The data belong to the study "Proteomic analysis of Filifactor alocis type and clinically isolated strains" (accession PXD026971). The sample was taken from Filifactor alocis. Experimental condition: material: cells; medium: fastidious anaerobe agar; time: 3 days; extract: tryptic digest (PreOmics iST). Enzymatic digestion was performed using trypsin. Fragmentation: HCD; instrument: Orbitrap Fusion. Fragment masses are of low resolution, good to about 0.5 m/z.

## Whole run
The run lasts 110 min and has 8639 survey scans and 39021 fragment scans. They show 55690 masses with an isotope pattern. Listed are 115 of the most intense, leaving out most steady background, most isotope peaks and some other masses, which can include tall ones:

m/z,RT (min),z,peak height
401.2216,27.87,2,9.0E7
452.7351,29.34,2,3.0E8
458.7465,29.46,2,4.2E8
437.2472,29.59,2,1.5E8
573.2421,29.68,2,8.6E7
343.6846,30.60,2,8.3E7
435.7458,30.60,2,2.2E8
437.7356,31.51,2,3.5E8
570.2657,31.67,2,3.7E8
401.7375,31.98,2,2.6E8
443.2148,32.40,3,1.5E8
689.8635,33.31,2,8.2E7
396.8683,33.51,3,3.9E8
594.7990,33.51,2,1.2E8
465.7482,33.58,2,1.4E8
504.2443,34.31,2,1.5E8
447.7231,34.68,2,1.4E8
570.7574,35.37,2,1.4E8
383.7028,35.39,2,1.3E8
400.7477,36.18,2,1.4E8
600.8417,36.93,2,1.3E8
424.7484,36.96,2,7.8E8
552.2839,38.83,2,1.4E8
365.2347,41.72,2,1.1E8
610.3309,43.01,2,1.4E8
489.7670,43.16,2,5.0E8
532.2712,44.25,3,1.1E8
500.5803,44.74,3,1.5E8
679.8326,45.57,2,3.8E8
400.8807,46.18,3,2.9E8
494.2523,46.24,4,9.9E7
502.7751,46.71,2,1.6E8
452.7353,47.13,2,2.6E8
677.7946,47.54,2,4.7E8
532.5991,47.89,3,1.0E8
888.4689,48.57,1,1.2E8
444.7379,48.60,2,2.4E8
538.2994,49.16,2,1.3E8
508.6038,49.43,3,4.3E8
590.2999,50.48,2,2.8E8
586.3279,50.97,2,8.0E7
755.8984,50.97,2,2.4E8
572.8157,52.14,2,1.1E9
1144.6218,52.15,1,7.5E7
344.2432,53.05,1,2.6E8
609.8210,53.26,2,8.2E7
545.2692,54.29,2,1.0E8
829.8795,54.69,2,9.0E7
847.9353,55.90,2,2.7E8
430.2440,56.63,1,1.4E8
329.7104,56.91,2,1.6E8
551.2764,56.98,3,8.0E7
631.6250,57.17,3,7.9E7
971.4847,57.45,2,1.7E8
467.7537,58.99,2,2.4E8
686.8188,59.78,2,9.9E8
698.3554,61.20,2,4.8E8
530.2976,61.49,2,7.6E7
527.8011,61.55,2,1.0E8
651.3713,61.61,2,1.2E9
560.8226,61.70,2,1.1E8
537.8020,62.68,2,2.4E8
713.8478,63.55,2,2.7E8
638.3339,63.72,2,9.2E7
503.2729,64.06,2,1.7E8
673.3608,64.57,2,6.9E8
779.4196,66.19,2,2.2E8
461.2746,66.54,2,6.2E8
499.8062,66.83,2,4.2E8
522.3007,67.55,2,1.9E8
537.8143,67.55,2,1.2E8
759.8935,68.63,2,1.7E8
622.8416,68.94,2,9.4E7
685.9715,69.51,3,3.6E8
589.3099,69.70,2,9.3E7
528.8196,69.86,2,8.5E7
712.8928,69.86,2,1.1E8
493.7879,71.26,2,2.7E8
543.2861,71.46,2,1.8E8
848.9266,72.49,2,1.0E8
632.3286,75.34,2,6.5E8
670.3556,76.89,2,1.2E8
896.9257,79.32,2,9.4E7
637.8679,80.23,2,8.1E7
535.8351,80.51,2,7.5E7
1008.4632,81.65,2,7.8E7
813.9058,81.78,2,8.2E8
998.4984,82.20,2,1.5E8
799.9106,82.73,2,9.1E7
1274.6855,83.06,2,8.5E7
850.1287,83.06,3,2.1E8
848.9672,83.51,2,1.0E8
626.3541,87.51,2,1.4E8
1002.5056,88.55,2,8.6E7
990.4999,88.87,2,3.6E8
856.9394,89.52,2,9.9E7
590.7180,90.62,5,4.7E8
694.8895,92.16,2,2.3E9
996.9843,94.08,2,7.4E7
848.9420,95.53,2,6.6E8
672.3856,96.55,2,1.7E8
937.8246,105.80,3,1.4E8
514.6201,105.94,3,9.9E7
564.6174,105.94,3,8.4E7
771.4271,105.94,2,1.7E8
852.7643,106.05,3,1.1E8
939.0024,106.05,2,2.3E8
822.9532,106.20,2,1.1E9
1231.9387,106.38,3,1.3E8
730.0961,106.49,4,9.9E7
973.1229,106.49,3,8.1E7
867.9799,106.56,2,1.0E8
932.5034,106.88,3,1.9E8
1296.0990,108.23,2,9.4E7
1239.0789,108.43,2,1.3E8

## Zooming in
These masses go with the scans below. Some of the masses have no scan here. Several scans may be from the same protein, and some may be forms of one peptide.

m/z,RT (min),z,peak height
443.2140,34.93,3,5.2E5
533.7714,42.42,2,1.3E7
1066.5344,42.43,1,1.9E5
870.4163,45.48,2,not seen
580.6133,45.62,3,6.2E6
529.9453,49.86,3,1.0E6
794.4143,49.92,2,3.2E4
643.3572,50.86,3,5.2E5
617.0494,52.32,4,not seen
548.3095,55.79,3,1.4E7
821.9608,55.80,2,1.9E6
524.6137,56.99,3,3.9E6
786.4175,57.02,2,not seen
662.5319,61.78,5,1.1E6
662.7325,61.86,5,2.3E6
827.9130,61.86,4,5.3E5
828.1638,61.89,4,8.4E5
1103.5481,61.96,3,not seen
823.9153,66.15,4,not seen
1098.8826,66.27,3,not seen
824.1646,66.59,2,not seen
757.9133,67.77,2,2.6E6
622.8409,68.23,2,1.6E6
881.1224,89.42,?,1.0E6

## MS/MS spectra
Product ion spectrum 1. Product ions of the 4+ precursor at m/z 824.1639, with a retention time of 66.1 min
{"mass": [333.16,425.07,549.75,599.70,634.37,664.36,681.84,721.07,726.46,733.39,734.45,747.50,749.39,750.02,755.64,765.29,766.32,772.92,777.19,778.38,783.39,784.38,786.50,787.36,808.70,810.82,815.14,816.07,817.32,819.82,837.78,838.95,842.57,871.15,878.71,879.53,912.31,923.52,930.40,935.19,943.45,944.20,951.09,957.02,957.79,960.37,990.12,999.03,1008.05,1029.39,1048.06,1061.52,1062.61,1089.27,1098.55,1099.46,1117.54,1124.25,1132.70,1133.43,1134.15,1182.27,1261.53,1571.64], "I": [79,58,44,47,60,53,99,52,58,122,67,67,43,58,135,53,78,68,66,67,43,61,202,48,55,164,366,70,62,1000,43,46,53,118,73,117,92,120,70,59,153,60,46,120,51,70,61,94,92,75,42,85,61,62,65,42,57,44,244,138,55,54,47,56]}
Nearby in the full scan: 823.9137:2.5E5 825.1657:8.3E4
Best match: ETGHTGVTFVSYQEGKPIYHTNIVMGIGEK picked at isotope +1 (confidence 98%)
Peaks accounted for:
y3 333.16
b4 425.07
y6 634.37
b7-H2O 664.36
y12²⁺ 681.84
y7 733.39
y7 13C 734.45
y20³⁺ 755.64
b8-H2O 765.29
b8 783.39
y14²⁺ 786.50
y23³⁺ 871.15
b9-H2O 912.31
y25³⁺ 923.52
b9 930.40
y17²⁺ or y9-NH3 943.45
y26³⁺ 957.02
y9 960.37
b10 1029.39
b19²⁺ 1048.06
y10 1061.52
y10 13C 1062.61
b11-H2O 1098.55
b11-H2O 13C 1099.46
y20²⁺ 1132.70
y21²⁺ 1182.27
b12-H2O 1261.53
y14 1571.64

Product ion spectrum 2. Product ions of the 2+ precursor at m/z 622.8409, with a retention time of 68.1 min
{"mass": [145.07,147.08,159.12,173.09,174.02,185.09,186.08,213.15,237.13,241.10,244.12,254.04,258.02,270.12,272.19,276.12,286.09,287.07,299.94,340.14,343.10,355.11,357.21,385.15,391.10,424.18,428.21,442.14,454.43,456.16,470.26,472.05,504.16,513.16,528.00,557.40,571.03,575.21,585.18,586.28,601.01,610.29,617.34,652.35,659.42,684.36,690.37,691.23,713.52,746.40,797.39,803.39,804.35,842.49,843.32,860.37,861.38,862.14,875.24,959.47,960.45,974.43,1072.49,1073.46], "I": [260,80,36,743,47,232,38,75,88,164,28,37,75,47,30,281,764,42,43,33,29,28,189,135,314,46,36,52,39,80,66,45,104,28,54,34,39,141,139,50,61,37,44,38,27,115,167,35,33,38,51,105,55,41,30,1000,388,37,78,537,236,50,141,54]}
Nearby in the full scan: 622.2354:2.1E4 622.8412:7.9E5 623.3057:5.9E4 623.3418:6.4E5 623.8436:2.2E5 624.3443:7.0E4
Best match: TALVGLDAIDEK (confidence 99%)
Peaks accounted for:
a2 145.07
y1 147.08
b2 173.09
y2 276.12
b3 286.09
a4 357.21
b4 385.15
y3 391.10
b5-H2O 424.18
b5 442.14
y4 504.16
y5 575.21
b7-H2O 652.35
y6 690.37
y6 13C 691.23
y7 803.39
y7 13C 804.35
y8 860.37
y8 13C 861.38
y9 959.47
y9 13C 960.45
y10 1072.49
y10 13C 1073.46

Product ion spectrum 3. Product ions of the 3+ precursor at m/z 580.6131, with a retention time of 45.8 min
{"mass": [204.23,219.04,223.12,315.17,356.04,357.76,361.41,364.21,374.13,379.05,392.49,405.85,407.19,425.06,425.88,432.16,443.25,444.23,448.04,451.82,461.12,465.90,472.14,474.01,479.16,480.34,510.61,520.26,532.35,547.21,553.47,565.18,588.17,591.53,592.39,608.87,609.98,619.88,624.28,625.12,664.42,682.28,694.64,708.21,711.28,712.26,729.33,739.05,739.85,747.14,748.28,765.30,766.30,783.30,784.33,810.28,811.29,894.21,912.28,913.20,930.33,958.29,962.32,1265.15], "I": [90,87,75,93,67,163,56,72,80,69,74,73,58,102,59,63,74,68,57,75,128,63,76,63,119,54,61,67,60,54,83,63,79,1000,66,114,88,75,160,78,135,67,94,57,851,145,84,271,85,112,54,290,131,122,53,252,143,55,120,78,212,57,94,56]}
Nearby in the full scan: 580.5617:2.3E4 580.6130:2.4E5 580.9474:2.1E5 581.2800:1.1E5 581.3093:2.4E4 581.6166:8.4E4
Best match: ETGHTGVTFVSYQEGK (confidence 99%)
Peaks accounted for:
y2 or b4-H2O²⁺ 204.23
y3-H2O 315.17
b4-H2O 407.19
b4 425.06
y4 461.12
y8²⁺ 479.16
b6-H2O 565.18
y5 624.28
y5 13C 625.12
b7 682.28
y6 711.28
y6 13C 712.26
b8-H2O 765.30
b8-H2O 13C 766.30
b8 783.30
b8 13C 784.33
y7 810.28
y7 13C 811.29
b9-H2O 912.28
b9-H2O 13C 913.20
b9 930.33

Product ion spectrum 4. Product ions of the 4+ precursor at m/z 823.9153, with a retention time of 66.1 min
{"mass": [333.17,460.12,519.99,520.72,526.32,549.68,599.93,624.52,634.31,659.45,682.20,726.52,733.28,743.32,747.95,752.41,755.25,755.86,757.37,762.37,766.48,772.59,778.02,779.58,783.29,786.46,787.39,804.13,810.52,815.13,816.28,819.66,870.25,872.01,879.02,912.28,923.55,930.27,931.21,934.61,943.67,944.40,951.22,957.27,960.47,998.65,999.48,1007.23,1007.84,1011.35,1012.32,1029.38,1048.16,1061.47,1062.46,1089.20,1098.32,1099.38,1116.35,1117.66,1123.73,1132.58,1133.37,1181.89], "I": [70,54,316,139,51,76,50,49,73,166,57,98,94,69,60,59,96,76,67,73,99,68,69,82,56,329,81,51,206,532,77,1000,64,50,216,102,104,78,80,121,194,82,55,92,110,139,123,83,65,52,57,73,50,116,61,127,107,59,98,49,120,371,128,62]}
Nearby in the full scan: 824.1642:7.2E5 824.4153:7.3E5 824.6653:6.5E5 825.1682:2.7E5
Relative to scan 3, this peptide measures about 1552.81 Da heavier. Recurring here: scan 3's b7, b8 and b9.
Best match: ETGHTGVTFVSYQEGKPIYHTNIVMGIGEK (confidence 99%)
Peaks accounted for:
y3 333.17
b5 526.32
y11²⁺ 599.93
y6 634.31
b7 682.20
y19³⁺ 726.52
y7 733.28
a8 or y20³⁺ 755.25
b8 783.29
y14²⁺ 786.46
prec-H2O⁴⁺ 819.66
y16²⁺ 879.02
b9-H2O 912.28
b9 930.27
y17-H2O²⁺ 934.61
y17²⁺ 943.67
y9 960.47
y18-H2O²⁺ 998.65
b10-H2O 1011.35
b10 1029.38
b19²⁺ 1048.16
y10 1061.47
y10 13C 1062.46
y19²⁺ 1089.20
b11-H2O 1098.32
b11-H2O 13C 1099.38
b11 or b20²⁺ 1116.35
y20-H2O²⁺ 1123.73
y20²⁺ 1132.58

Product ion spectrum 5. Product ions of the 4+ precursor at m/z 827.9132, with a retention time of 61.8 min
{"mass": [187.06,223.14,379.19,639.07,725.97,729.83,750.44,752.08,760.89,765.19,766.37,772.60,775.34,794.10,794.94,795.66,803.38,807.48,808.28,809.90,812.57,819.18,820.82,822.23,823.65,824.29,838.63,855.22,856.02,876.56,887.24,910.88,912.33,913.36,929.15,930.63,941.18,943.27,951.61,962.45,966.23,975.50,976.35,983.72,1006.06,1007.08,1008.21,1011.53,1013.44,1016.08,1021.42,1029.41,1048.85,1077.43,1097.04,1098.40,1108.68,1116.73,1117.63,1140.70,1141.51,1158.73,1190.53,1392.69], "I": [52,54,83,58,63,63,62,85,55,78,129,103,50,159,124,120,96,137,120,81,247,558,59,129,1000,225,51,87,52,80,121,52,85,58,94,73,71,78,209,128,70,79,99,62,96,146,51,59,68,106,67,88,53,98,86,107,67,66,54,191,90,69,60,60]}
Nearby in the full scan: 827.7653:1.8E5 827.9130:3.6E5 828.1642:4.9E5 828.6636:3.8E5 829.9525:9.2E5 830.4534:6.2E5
Relative to scan 4, this peptide measures about 15.99 Da heavier. The peaks in common include that scan's b9 and b10. Moved by the same mass, divided by the ion's charge: scan 4's y9 to 976.35, y10 to 1077.43, y17²⁺ to 951.61, y19²⁺ to 1097.04, y20²⁺ to 1140.70.
Best match: ETGHTGVTFVSYQEGKPIYHTNIVM(+15.99)GIGEK (confidence 99%)
Peaks accounted for:
y20³⁺ 760.89
y21³⁺ 794.10
prec-H2O⁴⁺ 823.65
y23³⁺ 876.56
y16²⁺ or b24³⁺ 887.24
b9-H2O 912.33
b9-H2O 13C 913.36
b9 930.63
y17²⁺ 951.61
y26³⁺ 962.45
y9 976.35
b10-H2O 1011.53
b10 1029.41
y10 1077.43
y19²⁺ 1097.04
b11-H2O 1098.40
y20²⁺ 1140.70

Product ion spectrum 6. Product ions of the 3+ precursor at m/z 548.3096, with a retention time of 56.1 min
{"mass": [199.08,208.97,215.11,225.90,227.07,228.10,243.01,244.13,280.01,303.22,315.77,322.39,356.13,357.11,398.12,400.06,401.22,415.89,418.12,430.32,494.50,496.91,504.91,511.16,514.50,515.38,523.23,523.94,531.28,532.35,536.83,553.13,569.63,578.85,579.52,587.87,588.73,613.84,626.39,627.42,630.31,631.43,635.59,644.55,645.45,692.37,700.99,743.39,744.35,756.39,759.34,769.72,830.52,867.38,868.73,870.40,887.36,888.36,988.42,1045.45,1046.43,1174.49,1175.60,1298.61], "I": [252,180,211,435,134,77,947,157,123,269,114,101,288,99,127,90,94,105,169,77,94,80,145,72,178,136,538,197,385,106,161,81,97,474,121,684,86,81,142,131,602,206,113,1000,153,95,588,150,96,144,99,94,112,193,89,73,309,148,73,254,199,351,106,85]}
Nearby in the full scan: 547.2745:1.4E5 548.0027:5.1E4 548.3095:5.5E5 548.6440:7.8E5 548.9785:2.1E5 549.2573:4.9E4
Best match: NQILEGTGSIVIDRK (confidence 99%)
Peaks accounted for:
a2 215.11
b2 243.01
y2 303.22
y5²⁺ 315.77
b3 356.13
b3 13C 357.11
b8-H2O²⁺ 398.12
y7²⁺ 415.89
y3 418.12
y10²⁺ 523.23
y4 531.28
y4 13C 532.35
y11-H2O²⁺ 578.85
y11²⁺ 587.87
y5 630.31
y5 13C 631.43
y12²⁺ 644.55
y13²⁺ 700.99
y6 743.39
y7 830.52
y8-NH3 870.40
y8 887.36
y8 13C 888.36
y9 988.42
y10 1045.45
y10 13C 1046.43
y11 1174.49
y11 13C 1175.60

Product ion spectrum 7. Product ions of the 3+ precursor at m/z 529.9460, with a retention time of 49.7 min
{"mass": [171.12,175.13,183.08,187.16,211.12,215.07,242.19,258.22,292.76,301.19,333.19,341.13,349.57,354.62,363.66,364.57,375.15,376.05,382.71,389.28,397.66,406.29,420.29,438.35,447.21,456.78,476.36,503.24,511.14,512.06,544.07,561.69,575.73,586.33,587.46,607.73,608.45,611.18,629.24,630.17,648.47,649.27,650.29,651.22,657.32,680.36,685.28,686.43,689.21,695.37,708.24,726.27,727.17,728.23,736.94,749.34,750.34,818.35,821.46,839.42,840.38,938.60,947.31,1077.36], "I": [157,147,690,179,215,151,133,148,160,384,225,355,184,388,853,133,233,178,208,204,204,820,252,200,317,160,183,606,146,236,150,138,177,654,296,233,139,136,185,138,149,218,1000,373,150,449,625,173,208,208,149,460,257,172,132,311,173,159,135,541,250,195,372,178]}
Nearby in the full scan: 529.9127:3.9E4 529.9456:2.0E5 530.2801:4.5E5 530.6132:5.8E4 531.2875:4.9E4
Best match: PIYHTNIVM(+15.99)GIGEK (confidence 99%)
Peaks accounted for:
a2 183.08
b2 211.12
y3 333.19
b6²⁺ 363.66
y7²⁺ 375.15
b7²⁺ 420.29
y5 503.24
b4 511.14
y11²⁺ 607.73
y6 650.29
y6 13C 651.22
b12²⁺ 657.32
y12²⁺ 689.21
b6 726.27
b6 13C 727.17
y7 749.34
y7 13C 750.34
b7 839.42
b7 13C 840.38
b8 938.60

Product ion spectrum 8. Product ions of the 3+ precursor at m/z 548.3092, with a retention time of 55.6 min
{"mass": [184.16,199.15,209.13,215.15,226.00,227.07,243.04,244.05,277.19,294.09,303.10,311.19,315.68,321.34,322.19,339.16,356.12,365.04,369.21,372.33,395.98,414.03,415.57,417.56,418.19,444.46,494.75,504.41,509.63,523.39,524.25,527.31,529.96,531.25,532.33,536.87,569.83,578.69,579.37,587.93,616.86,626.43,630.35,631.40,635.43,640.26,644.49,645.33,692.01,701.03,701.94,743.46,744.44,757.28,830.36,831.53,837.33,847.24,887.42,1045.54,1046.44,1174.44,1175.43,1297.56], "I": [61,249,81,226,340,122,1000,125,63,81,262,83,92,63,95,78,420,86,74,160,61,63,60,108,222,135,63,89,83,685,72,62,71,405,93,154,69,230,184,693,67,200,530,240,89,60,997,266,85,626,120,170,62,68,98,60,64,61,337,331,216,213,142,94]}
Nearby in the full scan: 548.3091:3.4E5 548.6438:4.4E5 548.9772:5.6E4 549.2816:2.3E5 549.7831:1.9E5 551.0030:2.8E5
The same precursor as scan 6 and at about the same time. The peaks in common include that scan's y7²⁺, y8, y10, y10²⁺, y11, y11²⁺, y12²⁺ and y13²⁺.
Best match: NQILEGTGSIVIDRK (confidence 99%)
Peaks accounted for:
b2-NH3 226.00
b2 243.04
y2 303.10
y5²⁺ 315.68
b3-NH3 339.16
b3 356.12
y6²⁺ 372.33
y7²⁺ 415.57
y3 418.19
y8²⁺ 444.46
y9²⁺ 494.75
y10²⁺ 523.39
y4 531.25
y4 13C 532.33
y11²⁺ 587.93
y5 630.35
y5 13C 631.40
y12-H2O²⁺ 635.43
y12²⁺ 644.49
y13-H2O²⁺ 692.01
y13²⁺ 701.03
y6 743.46
y6 13C 744.44
y7 830.36
y7 13C 831.53
y8 887.42
y10 1045.54
y10 13C 1046.44
y11 1174.44
y11 13C 1175.43

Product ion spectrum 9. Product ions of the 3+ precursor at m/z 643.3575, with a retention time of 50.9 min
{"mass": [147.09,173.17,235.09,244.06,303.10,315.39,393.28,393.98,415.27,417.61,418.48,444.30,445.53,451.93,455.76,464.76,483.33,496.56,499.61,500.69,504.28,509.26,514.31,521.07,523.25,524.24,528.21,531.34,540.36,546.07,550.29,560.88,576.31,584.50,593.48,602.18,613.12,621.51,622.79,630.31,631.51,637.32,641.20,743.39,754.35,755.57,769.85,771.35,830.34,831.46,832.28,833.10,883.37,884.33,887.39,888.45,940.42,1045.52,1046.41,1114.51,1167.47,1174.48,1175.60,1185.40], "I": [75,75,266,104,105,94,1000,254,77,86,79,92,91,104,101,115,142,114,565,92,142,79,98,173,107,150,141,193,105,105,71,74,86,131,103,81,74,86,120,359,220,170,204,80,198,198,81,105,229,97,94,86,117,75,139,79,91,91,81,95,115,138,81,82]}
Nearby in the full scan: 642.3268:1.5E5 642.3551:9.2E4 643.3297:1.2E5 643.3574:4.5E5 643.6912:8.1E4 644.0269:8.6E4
Relative to scan 6, the neutral mass is about 285.14 Da heavier. The peaks in common include that scan's y4, y5, y6, y7, y8, y10, y10²⁺ and y11. Shifted by that mass: that scan's b2 to 528.21 (b4 here), b3 to 641.20 (b5 here).
Best match: ERNQILEGTGSIVIDRK (confidence 99%)
Peaks accounted for:
y1 147.09
y2 303.10
y8²⁺ 444.30
b9²⁺ 521.07
y10²⁺ 523.25
b4 528.21
y4 531.34
b11²⁺ 593.48
y5 630.31
prec-H2O³⁺ 637.32
b5 641.20
y6 743.39
b6 754.35
y7 830.34
y7 13C 831.46
b7 883.37
b7 13C 884.33
y8 887.39
y8 13C 888.45
b8 940.42
y10 1045.52
b11-H2O 1167.47
y11 1174.48
y11 13C 1175.60
b11 1185.40

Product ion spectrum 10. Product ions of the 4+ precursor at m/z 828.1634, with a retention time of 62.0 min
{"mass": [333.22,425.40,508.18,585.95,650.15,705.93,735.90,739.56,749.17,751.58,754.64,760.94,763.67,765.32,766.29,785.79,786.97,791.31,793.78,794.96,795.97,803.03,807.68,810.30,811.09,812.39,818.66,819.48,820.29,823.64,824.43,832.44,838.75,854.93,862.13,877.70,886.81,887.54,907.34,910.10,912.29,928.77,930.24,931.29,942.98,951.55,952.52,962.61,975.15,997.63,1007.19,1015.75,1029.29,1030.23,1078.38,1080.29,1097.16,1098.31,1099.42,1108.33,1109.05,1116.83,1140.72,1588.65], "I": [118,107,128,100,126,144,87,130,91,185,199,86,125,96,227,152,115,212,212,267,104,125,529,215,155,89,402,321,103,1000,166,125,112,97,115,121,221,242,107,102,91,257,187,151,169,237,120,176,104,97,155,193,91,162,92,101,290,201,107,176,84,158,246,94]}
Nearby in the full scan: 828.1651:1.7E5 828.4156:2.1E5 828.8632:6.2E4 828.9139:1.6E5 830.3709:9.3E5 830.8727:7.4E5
Best match: ETGHTGVTFVSYQEGKPIYHTNIVM(+15.99)GIGEK picked at isotope +1 (confidence 80%) / ETGHTGVTFVSYQEGKPIYHTN(+0.98)IVM(+15.99)GIGEK (confidence 5%)
Peaks accounted for under the best match:
y3 333.22
b5-H2O 508.18
y6 650.15
y20³⁺ 760.94
b8-H2O 765.32
prec-H2O⁴⁺ 823.64
b17²⁺ 910.10
y25³⁺ 928.77
b9 or b25-H2O³⁺ 930.24
y17²⁺ 951.55
y18²⁺ 1015.75
y19²⁺ 1097.16
b20²⁺ 1116.83
y20²⁺ 1140.72

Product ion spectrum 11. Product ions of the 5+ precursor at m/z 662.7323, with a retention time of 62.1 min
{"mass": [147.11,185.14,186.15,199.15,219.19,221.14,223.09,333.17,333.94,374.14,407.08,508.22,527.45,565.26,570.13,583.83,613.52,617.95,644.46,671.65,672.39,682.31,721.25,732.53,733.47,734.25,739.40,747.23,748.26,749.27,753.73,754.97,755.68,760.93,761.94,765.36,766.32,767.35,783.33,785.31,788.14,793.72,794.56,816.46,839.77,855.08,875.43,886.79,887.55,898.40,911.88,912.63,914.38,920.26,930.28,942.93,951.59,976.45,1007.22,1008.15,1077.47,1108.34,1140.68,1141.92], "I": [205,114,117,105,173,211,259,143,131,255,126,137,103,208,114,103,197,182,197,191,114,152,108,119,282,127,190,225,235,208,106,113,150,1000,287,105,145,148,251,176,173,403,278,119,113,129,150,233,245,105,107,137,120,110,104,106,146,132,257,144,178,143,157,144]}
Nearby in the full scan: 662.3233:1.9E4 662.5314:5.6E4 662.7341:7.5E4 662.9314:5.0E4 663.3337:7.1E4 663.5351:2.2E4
Best match: ETGHTGVTFVSYQEGKPIYHTNIVM(+15.99)GIGEK picked at isotope +1 (confidence 99%)
Peaks accounted for:
y1 147.11
y3 333.17
b4-H2O 407.08
b5-H2O 508.22
b6-H2O 565.26
b7 682.31
y20³⁺ 760.93
b8-H2O 765.36
b8 783.33
y21³⁺ 793.72
b9 930.28
y17²⁺ 951.59
y9 976.45
y10 1077.47
y20²⁺ 1140.68

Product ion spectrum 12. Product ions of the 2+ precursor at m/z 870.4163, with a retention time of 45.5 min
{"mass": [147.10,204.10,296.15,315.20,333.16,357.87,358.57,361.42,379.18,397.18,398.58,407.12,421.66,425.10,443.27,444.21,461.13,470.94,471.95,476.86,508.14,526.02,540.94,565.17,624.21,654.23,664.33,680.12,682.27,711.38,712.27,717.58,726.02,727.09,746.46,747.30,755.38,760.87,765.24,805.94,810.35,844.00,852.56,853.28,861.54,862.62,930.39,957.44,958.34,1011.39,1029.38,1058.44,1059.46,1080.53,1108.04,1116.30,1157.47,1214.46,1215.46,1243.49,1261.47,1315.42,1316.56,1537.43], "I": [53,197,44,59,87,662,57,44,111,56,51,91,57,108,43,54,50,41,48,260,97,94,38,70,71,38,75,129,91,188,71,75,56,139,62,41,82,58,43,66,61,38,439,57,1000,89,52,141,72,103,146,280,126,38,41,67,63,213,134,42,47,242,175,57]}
The same neutral mass as scan 3, in a different charge state and at about the same time. Shared peaks include that scan's b4, b7, b9, y4, y5, y6 and y7.
Best match: ETGHTGVTFVSYQEGK (confidence 99%)
Peaks accounted for:
y1 147.10
y2 204.10
y3-H2O 315.20
y3 333.16
a4 397.18
b4-H2O 407.12
b4 425.10
y4-H2O 443.27
y4-NH3 444.21
y4 461.13
b5-H2O 508.14
b5 526.02
b6-H2O 565.17
y5 624.21
a7 654.23
b7-H2O 664.33
b7 682.27
y6 711.38
y6 13C 712.27
y13²⁺ 727.09
y14²⁺ or a8 755.38
b8-H2O 765.24
y15²⁺ 805.94
y7 810.35
prec-H2O²⁺ 861.54
b9 930.39
y8 957.44
y8 13C 958.34
b10-H2O 1011.39
b10 1029.38
y9 1058.44
y9 13C 1059.46
b11 1116.30
y10 1157.47
y11 1214.46
y11 13C 1215.46
b12-H2O 1261.47
y12 1315.42
y12 13C 1316.56

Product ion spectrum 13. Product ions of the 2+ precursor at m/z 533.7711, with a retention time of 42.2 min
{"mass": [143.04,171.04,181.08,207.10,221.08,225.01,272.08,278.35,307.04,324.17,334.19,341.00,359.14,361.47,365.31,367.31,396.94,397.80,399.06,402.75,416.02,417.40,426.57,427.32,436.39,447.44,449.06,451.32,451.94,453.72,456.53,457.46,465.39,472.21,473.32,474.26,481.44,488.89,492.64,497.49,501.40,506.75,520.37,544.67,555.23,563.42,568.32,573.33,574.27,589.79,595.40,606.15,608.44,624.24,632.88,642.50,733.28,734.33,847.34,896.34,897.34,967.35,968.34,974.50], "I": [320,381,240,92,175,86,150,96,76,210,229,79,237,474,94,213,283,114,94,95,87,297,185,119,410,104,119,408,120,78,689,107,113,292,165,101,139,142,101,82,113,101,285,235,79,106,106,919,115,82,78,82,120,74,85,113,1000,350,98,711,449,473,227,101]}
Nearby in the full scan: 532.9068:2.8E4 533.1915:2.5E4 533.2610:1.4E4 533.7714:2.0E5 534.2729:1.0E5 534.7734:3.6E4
Best match: VAYC(+57.02)TLSPR (confidence 99%)
Peaks accounted for:
a2 143.04
b2 171.04
y2 272.08
b3 334.19
y3-H2O 341.00
y3 359.14
y6²⁺ 367.31
y4 472.21
y5-H2O 555.23
y5 573.33
y5 13C 574.27
y6 733.28
y6 13C 734.33
y7 896.34
y7 13C 897.34
y8 967.35
y8 13C 968.34

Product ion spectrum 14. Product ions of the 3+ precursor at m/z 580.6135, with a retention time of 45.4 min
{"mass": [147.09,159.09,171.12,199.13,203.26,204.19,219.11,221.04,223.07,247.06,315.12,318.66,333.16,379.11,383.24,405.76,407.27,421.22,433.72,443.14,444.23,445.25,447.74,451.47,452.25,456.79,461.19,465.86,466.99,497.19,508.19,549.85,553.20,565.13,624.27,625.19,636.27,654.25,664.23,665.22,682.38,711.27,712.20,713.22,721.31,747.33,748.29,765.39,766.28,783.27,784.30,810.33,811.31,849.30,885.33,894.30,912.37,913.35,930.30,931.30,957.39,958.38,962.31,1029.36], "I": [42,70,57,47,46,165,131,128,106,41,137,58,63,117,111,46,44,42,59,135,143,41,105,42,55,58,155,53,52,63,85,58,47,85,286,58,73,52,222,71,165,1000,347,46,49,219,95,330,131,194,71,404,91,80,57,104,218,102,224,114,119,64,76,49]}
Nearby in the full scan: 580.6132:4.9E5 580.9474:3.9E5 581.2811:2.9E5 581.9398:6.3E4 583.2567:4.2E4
Same neutral mass as scan 12, in a different charge state and at about the same time. Shared peaks include that scan's b10, y1, y3, y4, y5, y6, y7 and y8.
Best match: ETGHTGVTFVSYQEGK (confidence 99%)
Peaks accounted for:
y1 147.09
y2 or b4-H2O²⁺ 204.19
y3-H2O 315.12
y3 333.16
b8-H2O²⁺ 383.24
y7²⁺ 405.76
y4-H2O 443.14
y4-NH3 444.23
y4-NH3 13C 445.25
y4 461.19
b9²⁺ 465.86
b5-H2O 508.19
b6-H2O 565.13
y5 624.27
y5 13C 625.19
a7 654.25
b7-H2O 664.23
b7-H2O 13C 665.22
b7 682.38
y6 711.27
y6 13C 712.20
b8-H2O 765.39
b8-H2O 13C 766.28
b8 783.27
b8 13C 784.30
y7 810.33
y7 13C 811.31
b9-H2O 912.37
b9-H2O 13C 913.35
b9 930.30
b9 13C 931.30
y8 957.39
y8 13C 958.38
b10 1029.36

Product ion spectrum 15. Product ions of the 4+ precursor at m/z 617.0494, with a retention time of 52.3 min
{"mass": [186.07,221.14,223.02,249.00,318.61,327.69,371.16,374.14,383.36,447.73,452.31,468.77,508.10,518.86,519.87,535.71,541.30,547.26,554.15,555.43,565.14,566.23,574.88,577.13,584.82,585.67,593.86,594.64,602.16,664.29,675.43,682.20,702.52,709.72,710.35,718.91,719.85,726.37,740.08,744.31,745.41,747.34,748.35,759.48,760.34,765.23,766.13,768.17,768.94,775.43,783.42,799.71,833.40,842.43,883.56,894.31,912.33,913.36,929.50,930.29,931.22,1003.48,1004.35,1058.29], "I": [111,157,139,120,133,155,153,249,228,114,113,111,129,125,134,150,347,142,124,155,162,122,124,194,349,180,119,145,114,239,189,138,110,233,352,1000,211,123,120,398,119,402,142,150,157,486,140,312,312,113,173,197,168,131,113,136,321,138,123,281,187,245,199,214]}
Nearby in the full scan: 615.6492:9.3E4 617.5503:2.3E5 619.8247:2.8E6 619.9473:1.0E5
Against scan 14, the neutral mass is about 725.35 Da heavier. The peaks in common include that scan's b7, b8 and b9. Shifted by that mass, divided by the ion's charge: scan 14's y3 to 1058.29 (y9 here), y7²⁺ to 768.17 (y13²⁺ here).
Best match: ETGHTGVTFVSYQEGKPIYHTN (confidence 99%)
Peaks accounted for:
y3²⁺ 186.07
y3 371.16
b5-H2O 508.10
b6-H2O 565.14
y10²⁺ 593.86
b7-H2O 664.29
y11²⁺ 675.43
b7 682.20
y12²⁺ 718.91
y6 744.31
y6 13C 745.41
b8-H2O 765.23
b8-H2O 13C 766.13
y13²⁺ 768.17
b8 783.42
b9-H2O or y8-NH3 912.33
y8 929.50
b9 930.29
b9 13C 931.22
y9 1058.29

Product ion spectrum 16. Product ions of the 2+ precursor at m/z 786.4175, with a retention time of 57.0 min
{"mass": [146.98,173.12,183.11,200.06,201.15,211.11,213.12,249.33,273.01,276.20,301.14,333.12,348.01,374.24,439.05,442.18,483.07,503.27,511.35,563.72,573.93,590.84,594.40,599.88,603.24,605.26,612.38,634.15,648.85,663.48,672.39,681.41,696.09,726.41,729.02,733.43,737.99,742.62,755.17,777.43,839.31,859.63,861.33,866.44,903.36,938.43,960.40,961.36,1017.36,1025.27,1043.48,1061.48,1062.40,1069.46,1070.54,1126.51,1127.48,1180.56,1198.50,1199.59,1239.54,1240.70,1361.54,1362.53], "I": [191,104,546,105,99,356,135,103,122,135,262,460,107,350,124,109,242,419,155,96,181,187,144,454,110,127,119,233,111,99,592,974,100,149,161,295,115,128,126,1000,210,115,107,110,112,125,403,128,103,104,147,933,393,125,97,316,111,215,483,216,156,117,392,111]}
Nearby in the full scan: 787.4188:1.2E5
Against scan 7, the neutral mass is about 16.00 Da lighter. Shared peaks include scan 7's b2, b4, b6, b7, b8, y3 and y5. Moved by the same mass, divided by the ion's charge: that scan's y6 to 634.15, y7 to 733.43, y11²⁺ to 599.88, y12²⁺ to 681.41.
Best match: PIYHTNIVMGIGEK (confidence 99%)
Peaks accounted for:
y1 146.98
a2 183.11
b2 211.11
y2 276.20
y3 333.12
b3 374.24
a4 483.07
y5 503.27
b4 511.35
b5-H2O 594.40
y11²⁺ 599.88
b5 612.38
y6 634.15
y12²⁺ 681.41
b6 726.41
y7 733.43
y13²⁺ 737.99
prec-H2O²⁺ 777.43
b7 839.31
b8 938.43
y9 960.40
y9 13C 961.36
y10-H2O 1043.48
y10 1061.48
y10 13C 1062.40
b9 1069.46
b9 13C 1070.54
b10 1126.51
b10 13C 1127.48
y11-H2O 1180.56
y11 1198.50
y11 13C 1199.59
b11 1239.54
b11 13C 1240.70
y12 1361.54
y12 13C 1362.53

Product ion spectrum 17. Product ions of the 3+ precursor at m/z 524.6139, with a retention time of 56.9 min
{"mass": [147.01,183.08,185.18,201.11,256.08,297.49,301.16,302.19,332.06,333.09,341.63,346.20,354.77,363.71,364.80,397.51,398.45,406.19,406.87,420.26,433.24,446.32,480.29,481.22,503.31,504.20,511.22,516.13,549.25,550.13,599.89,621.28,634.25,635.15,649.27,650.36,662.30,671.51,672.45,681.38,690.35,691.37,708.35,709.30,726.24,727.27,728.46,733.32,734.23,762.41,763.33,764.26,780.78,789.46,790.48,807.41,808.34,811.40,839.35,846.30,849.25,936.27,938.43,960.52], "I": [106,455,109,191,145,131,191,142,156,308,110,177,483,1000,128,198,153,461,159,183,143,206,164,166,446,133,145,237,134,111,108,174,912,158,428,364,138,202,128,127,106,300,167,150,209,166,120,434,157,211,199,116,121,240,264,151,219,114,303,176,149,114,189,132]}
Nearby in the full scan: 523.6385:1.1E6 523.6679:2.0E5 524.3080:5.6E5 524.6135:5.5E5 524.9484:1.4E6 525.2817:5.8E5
Same neutral mass as scan 16, at another charge and at about the same time. Shared peaks include scan 16's y1, y3, y5, y6, y7, y9, y11²⁺ and y12²⁺.
Best match: PIYHTNIVMGIGEK (confidence 99%)
Peaks accounted for:
y1 147.01
a2 183.08
b4²⁺ 256.08
y3 333.09
a3 346.20
b6²⁺ 363.71
b7²⁺ 420.26
y4 446.32
y9²⁺ 481.22
y5 503.31
y5 13C 504.20
b4 511.22
y11²⁺ 599.89
y6 634.25
y6 13C 635.15
b12²⁺ 649.27
y12²⁺ 681.38
b6 726.24
y7 733.32
y7 13C 734.23
b7 839.35
b8 938.43
y9 960.52

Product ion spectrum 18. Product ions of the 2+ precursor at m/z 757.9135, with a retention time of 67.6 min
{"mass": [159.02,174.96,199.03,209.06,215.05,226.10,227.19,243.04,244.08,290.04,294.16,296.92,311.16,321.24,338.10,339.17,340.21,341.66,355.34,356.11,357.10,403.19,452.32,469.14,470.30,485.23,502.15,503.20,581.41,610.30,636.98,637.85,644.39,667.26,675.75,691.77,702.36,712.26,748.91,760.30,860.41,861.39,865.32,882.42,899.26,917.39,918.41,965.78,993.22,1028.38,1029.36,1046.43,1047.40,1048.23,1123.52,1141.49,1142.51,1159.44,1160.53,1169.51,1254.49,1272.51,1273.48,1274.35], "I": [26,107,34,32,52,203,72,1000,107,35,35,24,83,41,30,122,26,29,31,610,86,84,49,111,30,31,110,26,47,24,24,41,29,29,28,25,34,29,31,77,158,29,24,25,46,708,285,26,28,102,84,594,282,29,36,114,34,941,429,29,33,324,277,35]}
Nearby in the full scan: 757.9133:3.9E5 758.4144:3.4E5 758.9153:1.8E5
Compared with scan 8, the neutral mass is about 128.09 Da lighter. Recurring here: scan 8's b2 and b3. Shifted by that mass: scan 8's y2 to 174.96 (y1 here), y3 to 290.04 (y2 here), y4 to 403.19 (y3 here), y5 to 502.15 (y4 here), y7 to 702.36 (y6 here).
Best match: NQILEGTGSIVIDR (confidence 99%)
Peaks accounted for:
y1 174.96
a2 215.05
b2-NH3 226.10
b2 243.04
y2 290.04
b3-H2O 338.10
b3-NH3 339.17
b3 356.11
b3 13C 357.10
y3 403.19
b4 469.14
b4 13C 470.30
y4-NH3 485.23
y4 502.15
y4 13C 503.20
y6 702.36
prec-H2O²⁺ 748.91
y8 860.41
y8 13C 861.39
b9-H2O 882.42
y9 917.39
y9 13C 918.41
y10-H2O 1028.38
y10-H2O 13C 1029.36
y10 1046.43
y10 13C 1047.40
y11-H2O 1141.49
y11 1159.44
y11 13C 1160.53
y12 1272.51
y12 13C 1273.48

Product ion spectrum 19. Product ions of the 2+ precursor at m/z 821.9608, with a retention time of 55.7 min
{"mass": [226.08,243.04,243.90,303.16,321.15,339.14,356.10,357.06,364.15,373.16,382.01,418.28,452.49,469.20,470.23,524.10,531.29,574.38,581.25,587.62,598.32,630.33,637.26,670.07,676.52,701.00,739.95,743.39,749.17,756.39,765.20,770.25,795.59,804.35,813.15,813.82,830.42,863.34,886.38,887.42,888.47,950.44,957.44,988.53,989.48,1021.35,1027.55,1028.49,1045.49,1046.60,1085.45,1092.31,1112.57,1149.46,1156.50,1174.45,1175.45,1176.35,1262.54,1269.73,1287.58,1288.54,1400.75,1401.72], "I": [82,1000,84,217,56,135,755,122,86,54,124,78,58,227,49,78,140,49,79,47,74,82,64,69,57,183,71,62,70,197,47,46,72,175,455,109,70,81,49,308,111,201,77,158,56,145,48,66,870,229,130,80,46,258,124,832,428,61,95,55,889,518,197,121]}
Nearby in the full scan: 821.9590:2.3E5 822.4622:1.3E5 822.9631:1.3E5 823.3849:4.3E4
Same neutral mass as scan 6, in a different charge state and at about the same time. Shared peaks include scan 6's y5, y6, y7, y8, y9, y10, y11 and y13²⁺.
Best match: NQILEGTGSIVIDRK (confidence 99%)
Peaks accounted for:
b2-NH3 226.08
b2 243.04
y2 303.16
b3-NH3 339.14
b3 356.10
b3 13C 357.06
y3 418.28
b4 469.20
b4 13C 470.23
y4 531.29
b5-NH3 581.25
b5 598.32
y5 630.33
b6-H2O 637.26
y13²⁺ 701.00
y6 743.39
b7 756.39
prec-H2O²⁺ 813.15
y7 830.42
y8 887.42
y8 13C 888.47
y9 988.53
y9 13C 989.48
y10-H2O 1027.55
y10-NH3 1028.49
y10 1045.49
y10 13C 1046.60
b11 1112.57
y11-H2O 1156.50
y11 1174.45
y11 13C 1175.45
y12-H2O 1269.73
y12 1287.58
y12 13C 1288.54
y13 1400.75
y13 13C 1401.72

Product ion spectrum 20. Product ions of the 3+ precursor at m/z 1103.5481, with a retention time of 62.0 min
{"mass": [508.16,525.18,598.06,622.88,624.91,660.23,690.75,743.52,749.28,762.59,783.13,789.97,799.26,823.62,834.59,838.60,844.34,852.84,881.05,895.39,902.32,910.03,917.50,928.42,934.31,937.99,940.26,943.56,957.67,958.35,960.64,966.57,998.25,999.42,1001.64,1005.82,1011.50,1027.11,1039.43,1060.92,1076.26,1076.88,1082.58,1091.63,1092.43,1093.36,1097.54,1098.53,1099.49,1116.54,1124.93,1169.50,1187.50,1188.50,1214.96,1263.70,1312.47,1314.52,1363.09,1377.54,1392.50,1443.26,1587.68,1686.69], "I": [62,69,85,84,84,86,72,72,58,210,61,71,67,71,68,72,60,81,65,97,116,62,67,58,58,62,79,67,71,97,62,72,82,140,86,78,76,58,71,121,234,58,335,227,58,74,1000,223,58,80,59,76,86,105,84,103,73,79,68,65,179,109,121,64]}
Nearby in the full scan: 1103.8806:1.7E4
Best match: ETGHTGVTFVSYQEGKPIYHTNIVM(+15.99)GIGEK (confidence 90%)
Peaks accounted for:
b5-H2O 508.16
y7 749.28
b16-H2O²⁺ or b16-NH3²⁺ 852.84
b17²⁺ 910.03
b18²⁺ 966.57
b10-H2O 1011.50
y29³⁺ 1060.92
b22-H2O²⁺ or y11 1214.96
y22²⁺ 1263.70
y12 1377.54
y25²⁺ 1392.50
y14 1587.68

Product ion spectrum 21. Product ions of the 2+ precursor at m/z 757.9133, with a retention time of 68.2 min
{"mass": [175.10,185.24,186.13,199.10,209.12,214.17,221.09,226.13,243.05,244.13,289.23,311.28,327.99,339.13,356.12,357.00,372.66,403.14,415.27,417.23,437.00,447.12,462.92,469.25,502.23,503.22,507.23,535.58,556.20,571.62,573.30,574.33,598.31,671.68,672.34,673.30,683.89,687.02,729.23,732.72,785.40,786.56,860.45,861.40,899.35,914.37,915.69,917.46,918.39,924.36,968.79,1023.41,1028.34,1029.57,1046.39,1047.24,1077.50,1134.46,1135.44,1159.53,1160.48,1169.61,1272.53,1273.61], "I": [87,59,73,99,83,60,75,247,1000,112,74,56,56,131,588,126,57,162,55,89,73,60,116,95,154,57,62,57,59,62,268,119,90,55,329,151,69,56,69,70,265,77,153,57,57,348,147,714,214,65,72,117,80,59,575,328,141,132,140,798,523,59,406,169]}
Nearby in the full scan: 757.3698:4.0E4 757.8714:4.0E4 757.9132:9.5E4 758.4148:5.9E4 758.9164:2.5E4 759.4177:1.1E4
Same precursor as scan 18. The peaks in common include scan 18's y1, y3, y4, y8, y9, y10, y11 and y12.
Best match: NQILEGTGSIVIDR (confidence 99%)
Peaks accounted for:
y1 175.10
b2-NH3 226.13
b2 243.05
a3 327.99
b3-NH3 339.13
b3 356.12
b3 13C 357.00
y3 403.14
b4 469.25
y4 502.23
y4 13C 503.22
b5 or y5-NH3 598.31
y8 860.45
y8 13C 861.40
y9-H2O 899.35
y9 917.46
y9 13C 918.39
y10 1046.39
y10 13C 1047.24
y11 1159.53
y11 13C 1160.48
y12 1272.53
y12 13C 1273.61

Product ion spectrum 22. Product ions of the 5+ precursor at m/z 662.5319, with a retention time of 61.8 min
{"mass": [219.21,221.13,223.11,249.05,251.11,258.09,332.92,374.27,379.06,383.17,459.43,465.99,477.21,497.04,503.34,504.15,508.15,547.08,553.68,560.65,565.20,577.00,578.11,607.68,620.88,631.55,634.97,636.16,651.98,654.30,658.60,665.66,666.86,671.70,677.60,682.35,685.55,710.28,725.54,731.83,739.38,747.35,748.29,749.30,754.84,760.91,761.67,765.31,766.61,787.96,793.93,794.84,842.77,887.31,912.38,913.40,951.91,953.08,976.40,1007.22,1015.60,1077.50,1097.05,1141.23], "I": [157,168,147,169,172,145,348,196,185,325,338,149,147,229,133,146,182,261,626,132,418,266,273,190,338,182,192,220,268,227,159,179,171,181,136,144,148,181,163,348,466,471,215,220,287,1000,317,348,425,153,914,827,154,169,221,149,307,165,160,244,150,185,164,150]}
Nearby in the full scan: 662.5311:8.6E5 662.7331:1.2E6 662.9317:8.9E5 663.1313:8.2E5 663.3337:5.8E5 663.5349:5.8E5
Same neutral mass as scan 5, at another charge and at about the same time. The peaks in common include scan 5's y9, y10, y17²⁺, y19²⁺, y20³⁺ and y21³⁺.
Best match: ETGHTGVTFVSYQEGKPIYHTNIVM(+15.99)GIGEK (confidence 99%)
Peaks accounted for:
y2-H2O 258.09
b9²⁺ 465.99
y5 503.34
b5-H2O 508.15
b6-H2O 565.20
y17³⁺ 634.97
y18³⁺ 677.60
b7 682.35
y19³⁺ 731.83
y7 749.30
y20³⁺ 760.91
b8-H2O 765.31
y21³⁺ 793.93
y16²⁺ or b24³⁺ 887.31
b9-H2O 912.38
b9-H2O 13C 913.40
y17²⁺ 951.91
y9 976.40
y18²⁺ 1015.60
y10 1077.50
y19²⁺ 1097.05

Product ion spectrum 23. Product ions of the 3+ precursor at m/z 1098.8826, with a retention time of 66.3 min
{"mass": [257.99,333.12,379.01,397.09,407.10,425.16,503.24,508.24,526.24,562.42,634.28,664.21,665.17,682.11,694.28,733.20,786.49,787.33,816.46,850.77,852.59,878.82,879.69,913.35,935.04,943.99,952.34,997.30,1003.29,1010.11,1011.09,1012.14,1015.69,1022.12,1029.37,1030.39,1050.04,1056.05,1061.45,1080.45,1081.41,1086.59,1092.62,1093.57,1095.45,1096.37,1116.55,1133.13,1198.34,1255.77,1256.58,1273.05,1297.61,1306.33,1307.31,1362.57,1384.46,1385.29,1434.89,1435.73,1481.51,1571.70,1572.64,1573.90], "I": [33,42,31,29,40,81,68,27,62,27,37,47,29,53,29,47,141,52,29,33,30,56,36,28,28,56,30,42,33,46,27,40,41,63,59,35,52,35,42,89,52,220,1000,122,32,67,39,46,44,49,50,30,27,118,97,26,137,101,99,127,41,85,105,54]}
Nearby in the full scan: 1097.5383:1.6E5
Best match: ETGHTGVTFVSYQEGKPIYHTNIVMGIGEK picked at isotope +2 (confidence 95%)
Peaks accounted for:
y2-H2O 257.99
y3 333.12
b4-H2O 407.10
b4 425.16
y5 503.24
b5-H2O 508.24
b5 526.24
y6 634.28
b7-H2O 664.21
b7 682.11
y7 733.20
y14²⁺ 786.49
y16²⁺ 878.82
b10 1029.37
b10 13C 1030.39
y10 1061.45
y19-NH3²⁺ or y19-H2O²⁺ 1080.45
y22²⁺ 1255.77
y23²⁺ 1306.33
y25²⁺ 1384.46
y26²⁺ 1434.89
y14 1571.70

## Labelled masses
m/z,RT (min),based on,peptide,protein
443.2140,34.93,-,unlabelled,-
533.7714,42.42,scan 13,VAYC(+57.02)TLSPR,Amidinotransferase family protein (D6GRZ3)
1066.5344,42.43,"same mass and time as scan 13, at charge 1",VAYC(+57.02)TLSPR,Amidinotransferase family protein (D6GRZ3)
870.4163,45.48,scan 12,ETGHTGVTFVSYQEGK,Amidinotransferase family protein (D6GRZ3)
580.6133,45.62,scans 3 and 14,ETGHTGVTFVSYQEGK,Amidinotransferase family protein (D6GRZ3)
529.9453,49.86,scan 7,PIYHTNIVM(+15.99)GIGEK,Amidinotransferase family protein (D6GRZ3)
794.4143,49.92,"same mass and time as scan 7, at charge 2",PIYHTNIVM(+15.99)GIGEK,Amidinotransferase family protein (D6GRZ3)
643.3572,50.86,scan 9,ERNQILEGTGSIVIDRK,Amidinotransferase family protein (D6GRZ3)
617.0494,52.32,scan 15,ETGHTGVTFVSYQEGKPIYHTN,Amidinotransferase family protein (D6GRZ3)
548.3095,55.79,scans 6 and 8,NQILEGTGSIVIDRK,Amidinotransferase family protein (D6GRZ3)
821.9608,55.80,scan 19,NQILEGTGSIVIDRK,Amidinotransferase family protein (D6GRZ3)
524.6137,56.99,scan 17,PIYHTNIVMGIGEK,Amidinotransferase family protein (D6GRZ3)
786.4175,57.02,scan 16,PIYHTNIVMGIGEK,Amidinotransferase family protein (D6GRZ3)
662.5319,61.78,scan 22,ETGHTGVTFVSYQEGKPIYHTNIVM(+15.99)GIGEK,Amidinotransferase family protein (D6GRZ3)
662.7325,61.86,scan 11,ETGHTGVTFVSYQEGKPIYHTNIVM(+15.99)GIGEK picked at isotope +1,Amidinotransferase family protein (D6GRZ3)
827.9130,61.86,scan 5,ETGHTGVTFVSYQEGKPIYHTNIVM(+15.99)GIGEK,Amidinotransferase family protein (D6GRZ3)
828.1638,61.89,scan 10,ETGHTGVTFVSYQEGKPIYHTNIVM(+15.99)GIGEK picked at isotope +1 (uncertain),Amidinotransferase family protein (D6GRZ3)
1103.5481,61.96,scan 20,ETGHTGVTFVSYQEGKPIYHTNIVM(+15.99)GIGEK,Amidinotransferase family protein (D6GRZ3)
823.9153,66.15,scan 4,ETGHTGVTFVSYQEGKPIYHTNIVMGIGEK,Amidinotransferase family protein (D6GRZ3)
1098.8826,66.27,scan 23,ETGHTGVTFVSYQEGKPIYHTNIVMGIGEK picked at isotope +2,Amidinotransferase family protein (D6GRZ3)
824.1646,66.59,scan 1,ETGHTGVTFVSYQEGKPIYHTNIVMGIGEK picked at isotope +1,Amidinotransferase family protein (D6GRZ3)
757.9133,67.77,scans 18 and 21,NQILEGTGSIVIDR,Amidinotransferase family protein (D6GRZ3)
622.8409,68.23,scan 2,TALVGLDAIDEK,Amidinotransferase family protein (D6GRZ3)
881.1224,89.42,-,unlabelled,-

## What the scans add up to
- Scans 1, 2, 3, 4, 5, 6, 7, 8, 9, 10, 11, 12, 13, 14, 15, 16, 17, 18, 19, 20, 21, 22 and 23: 9 peptides of Amidinotransferase family protein (HMPREF0389_00349, D6GRZ3). These scans cover residues 135-151, 154-162 and 174-215 of its 305 residues.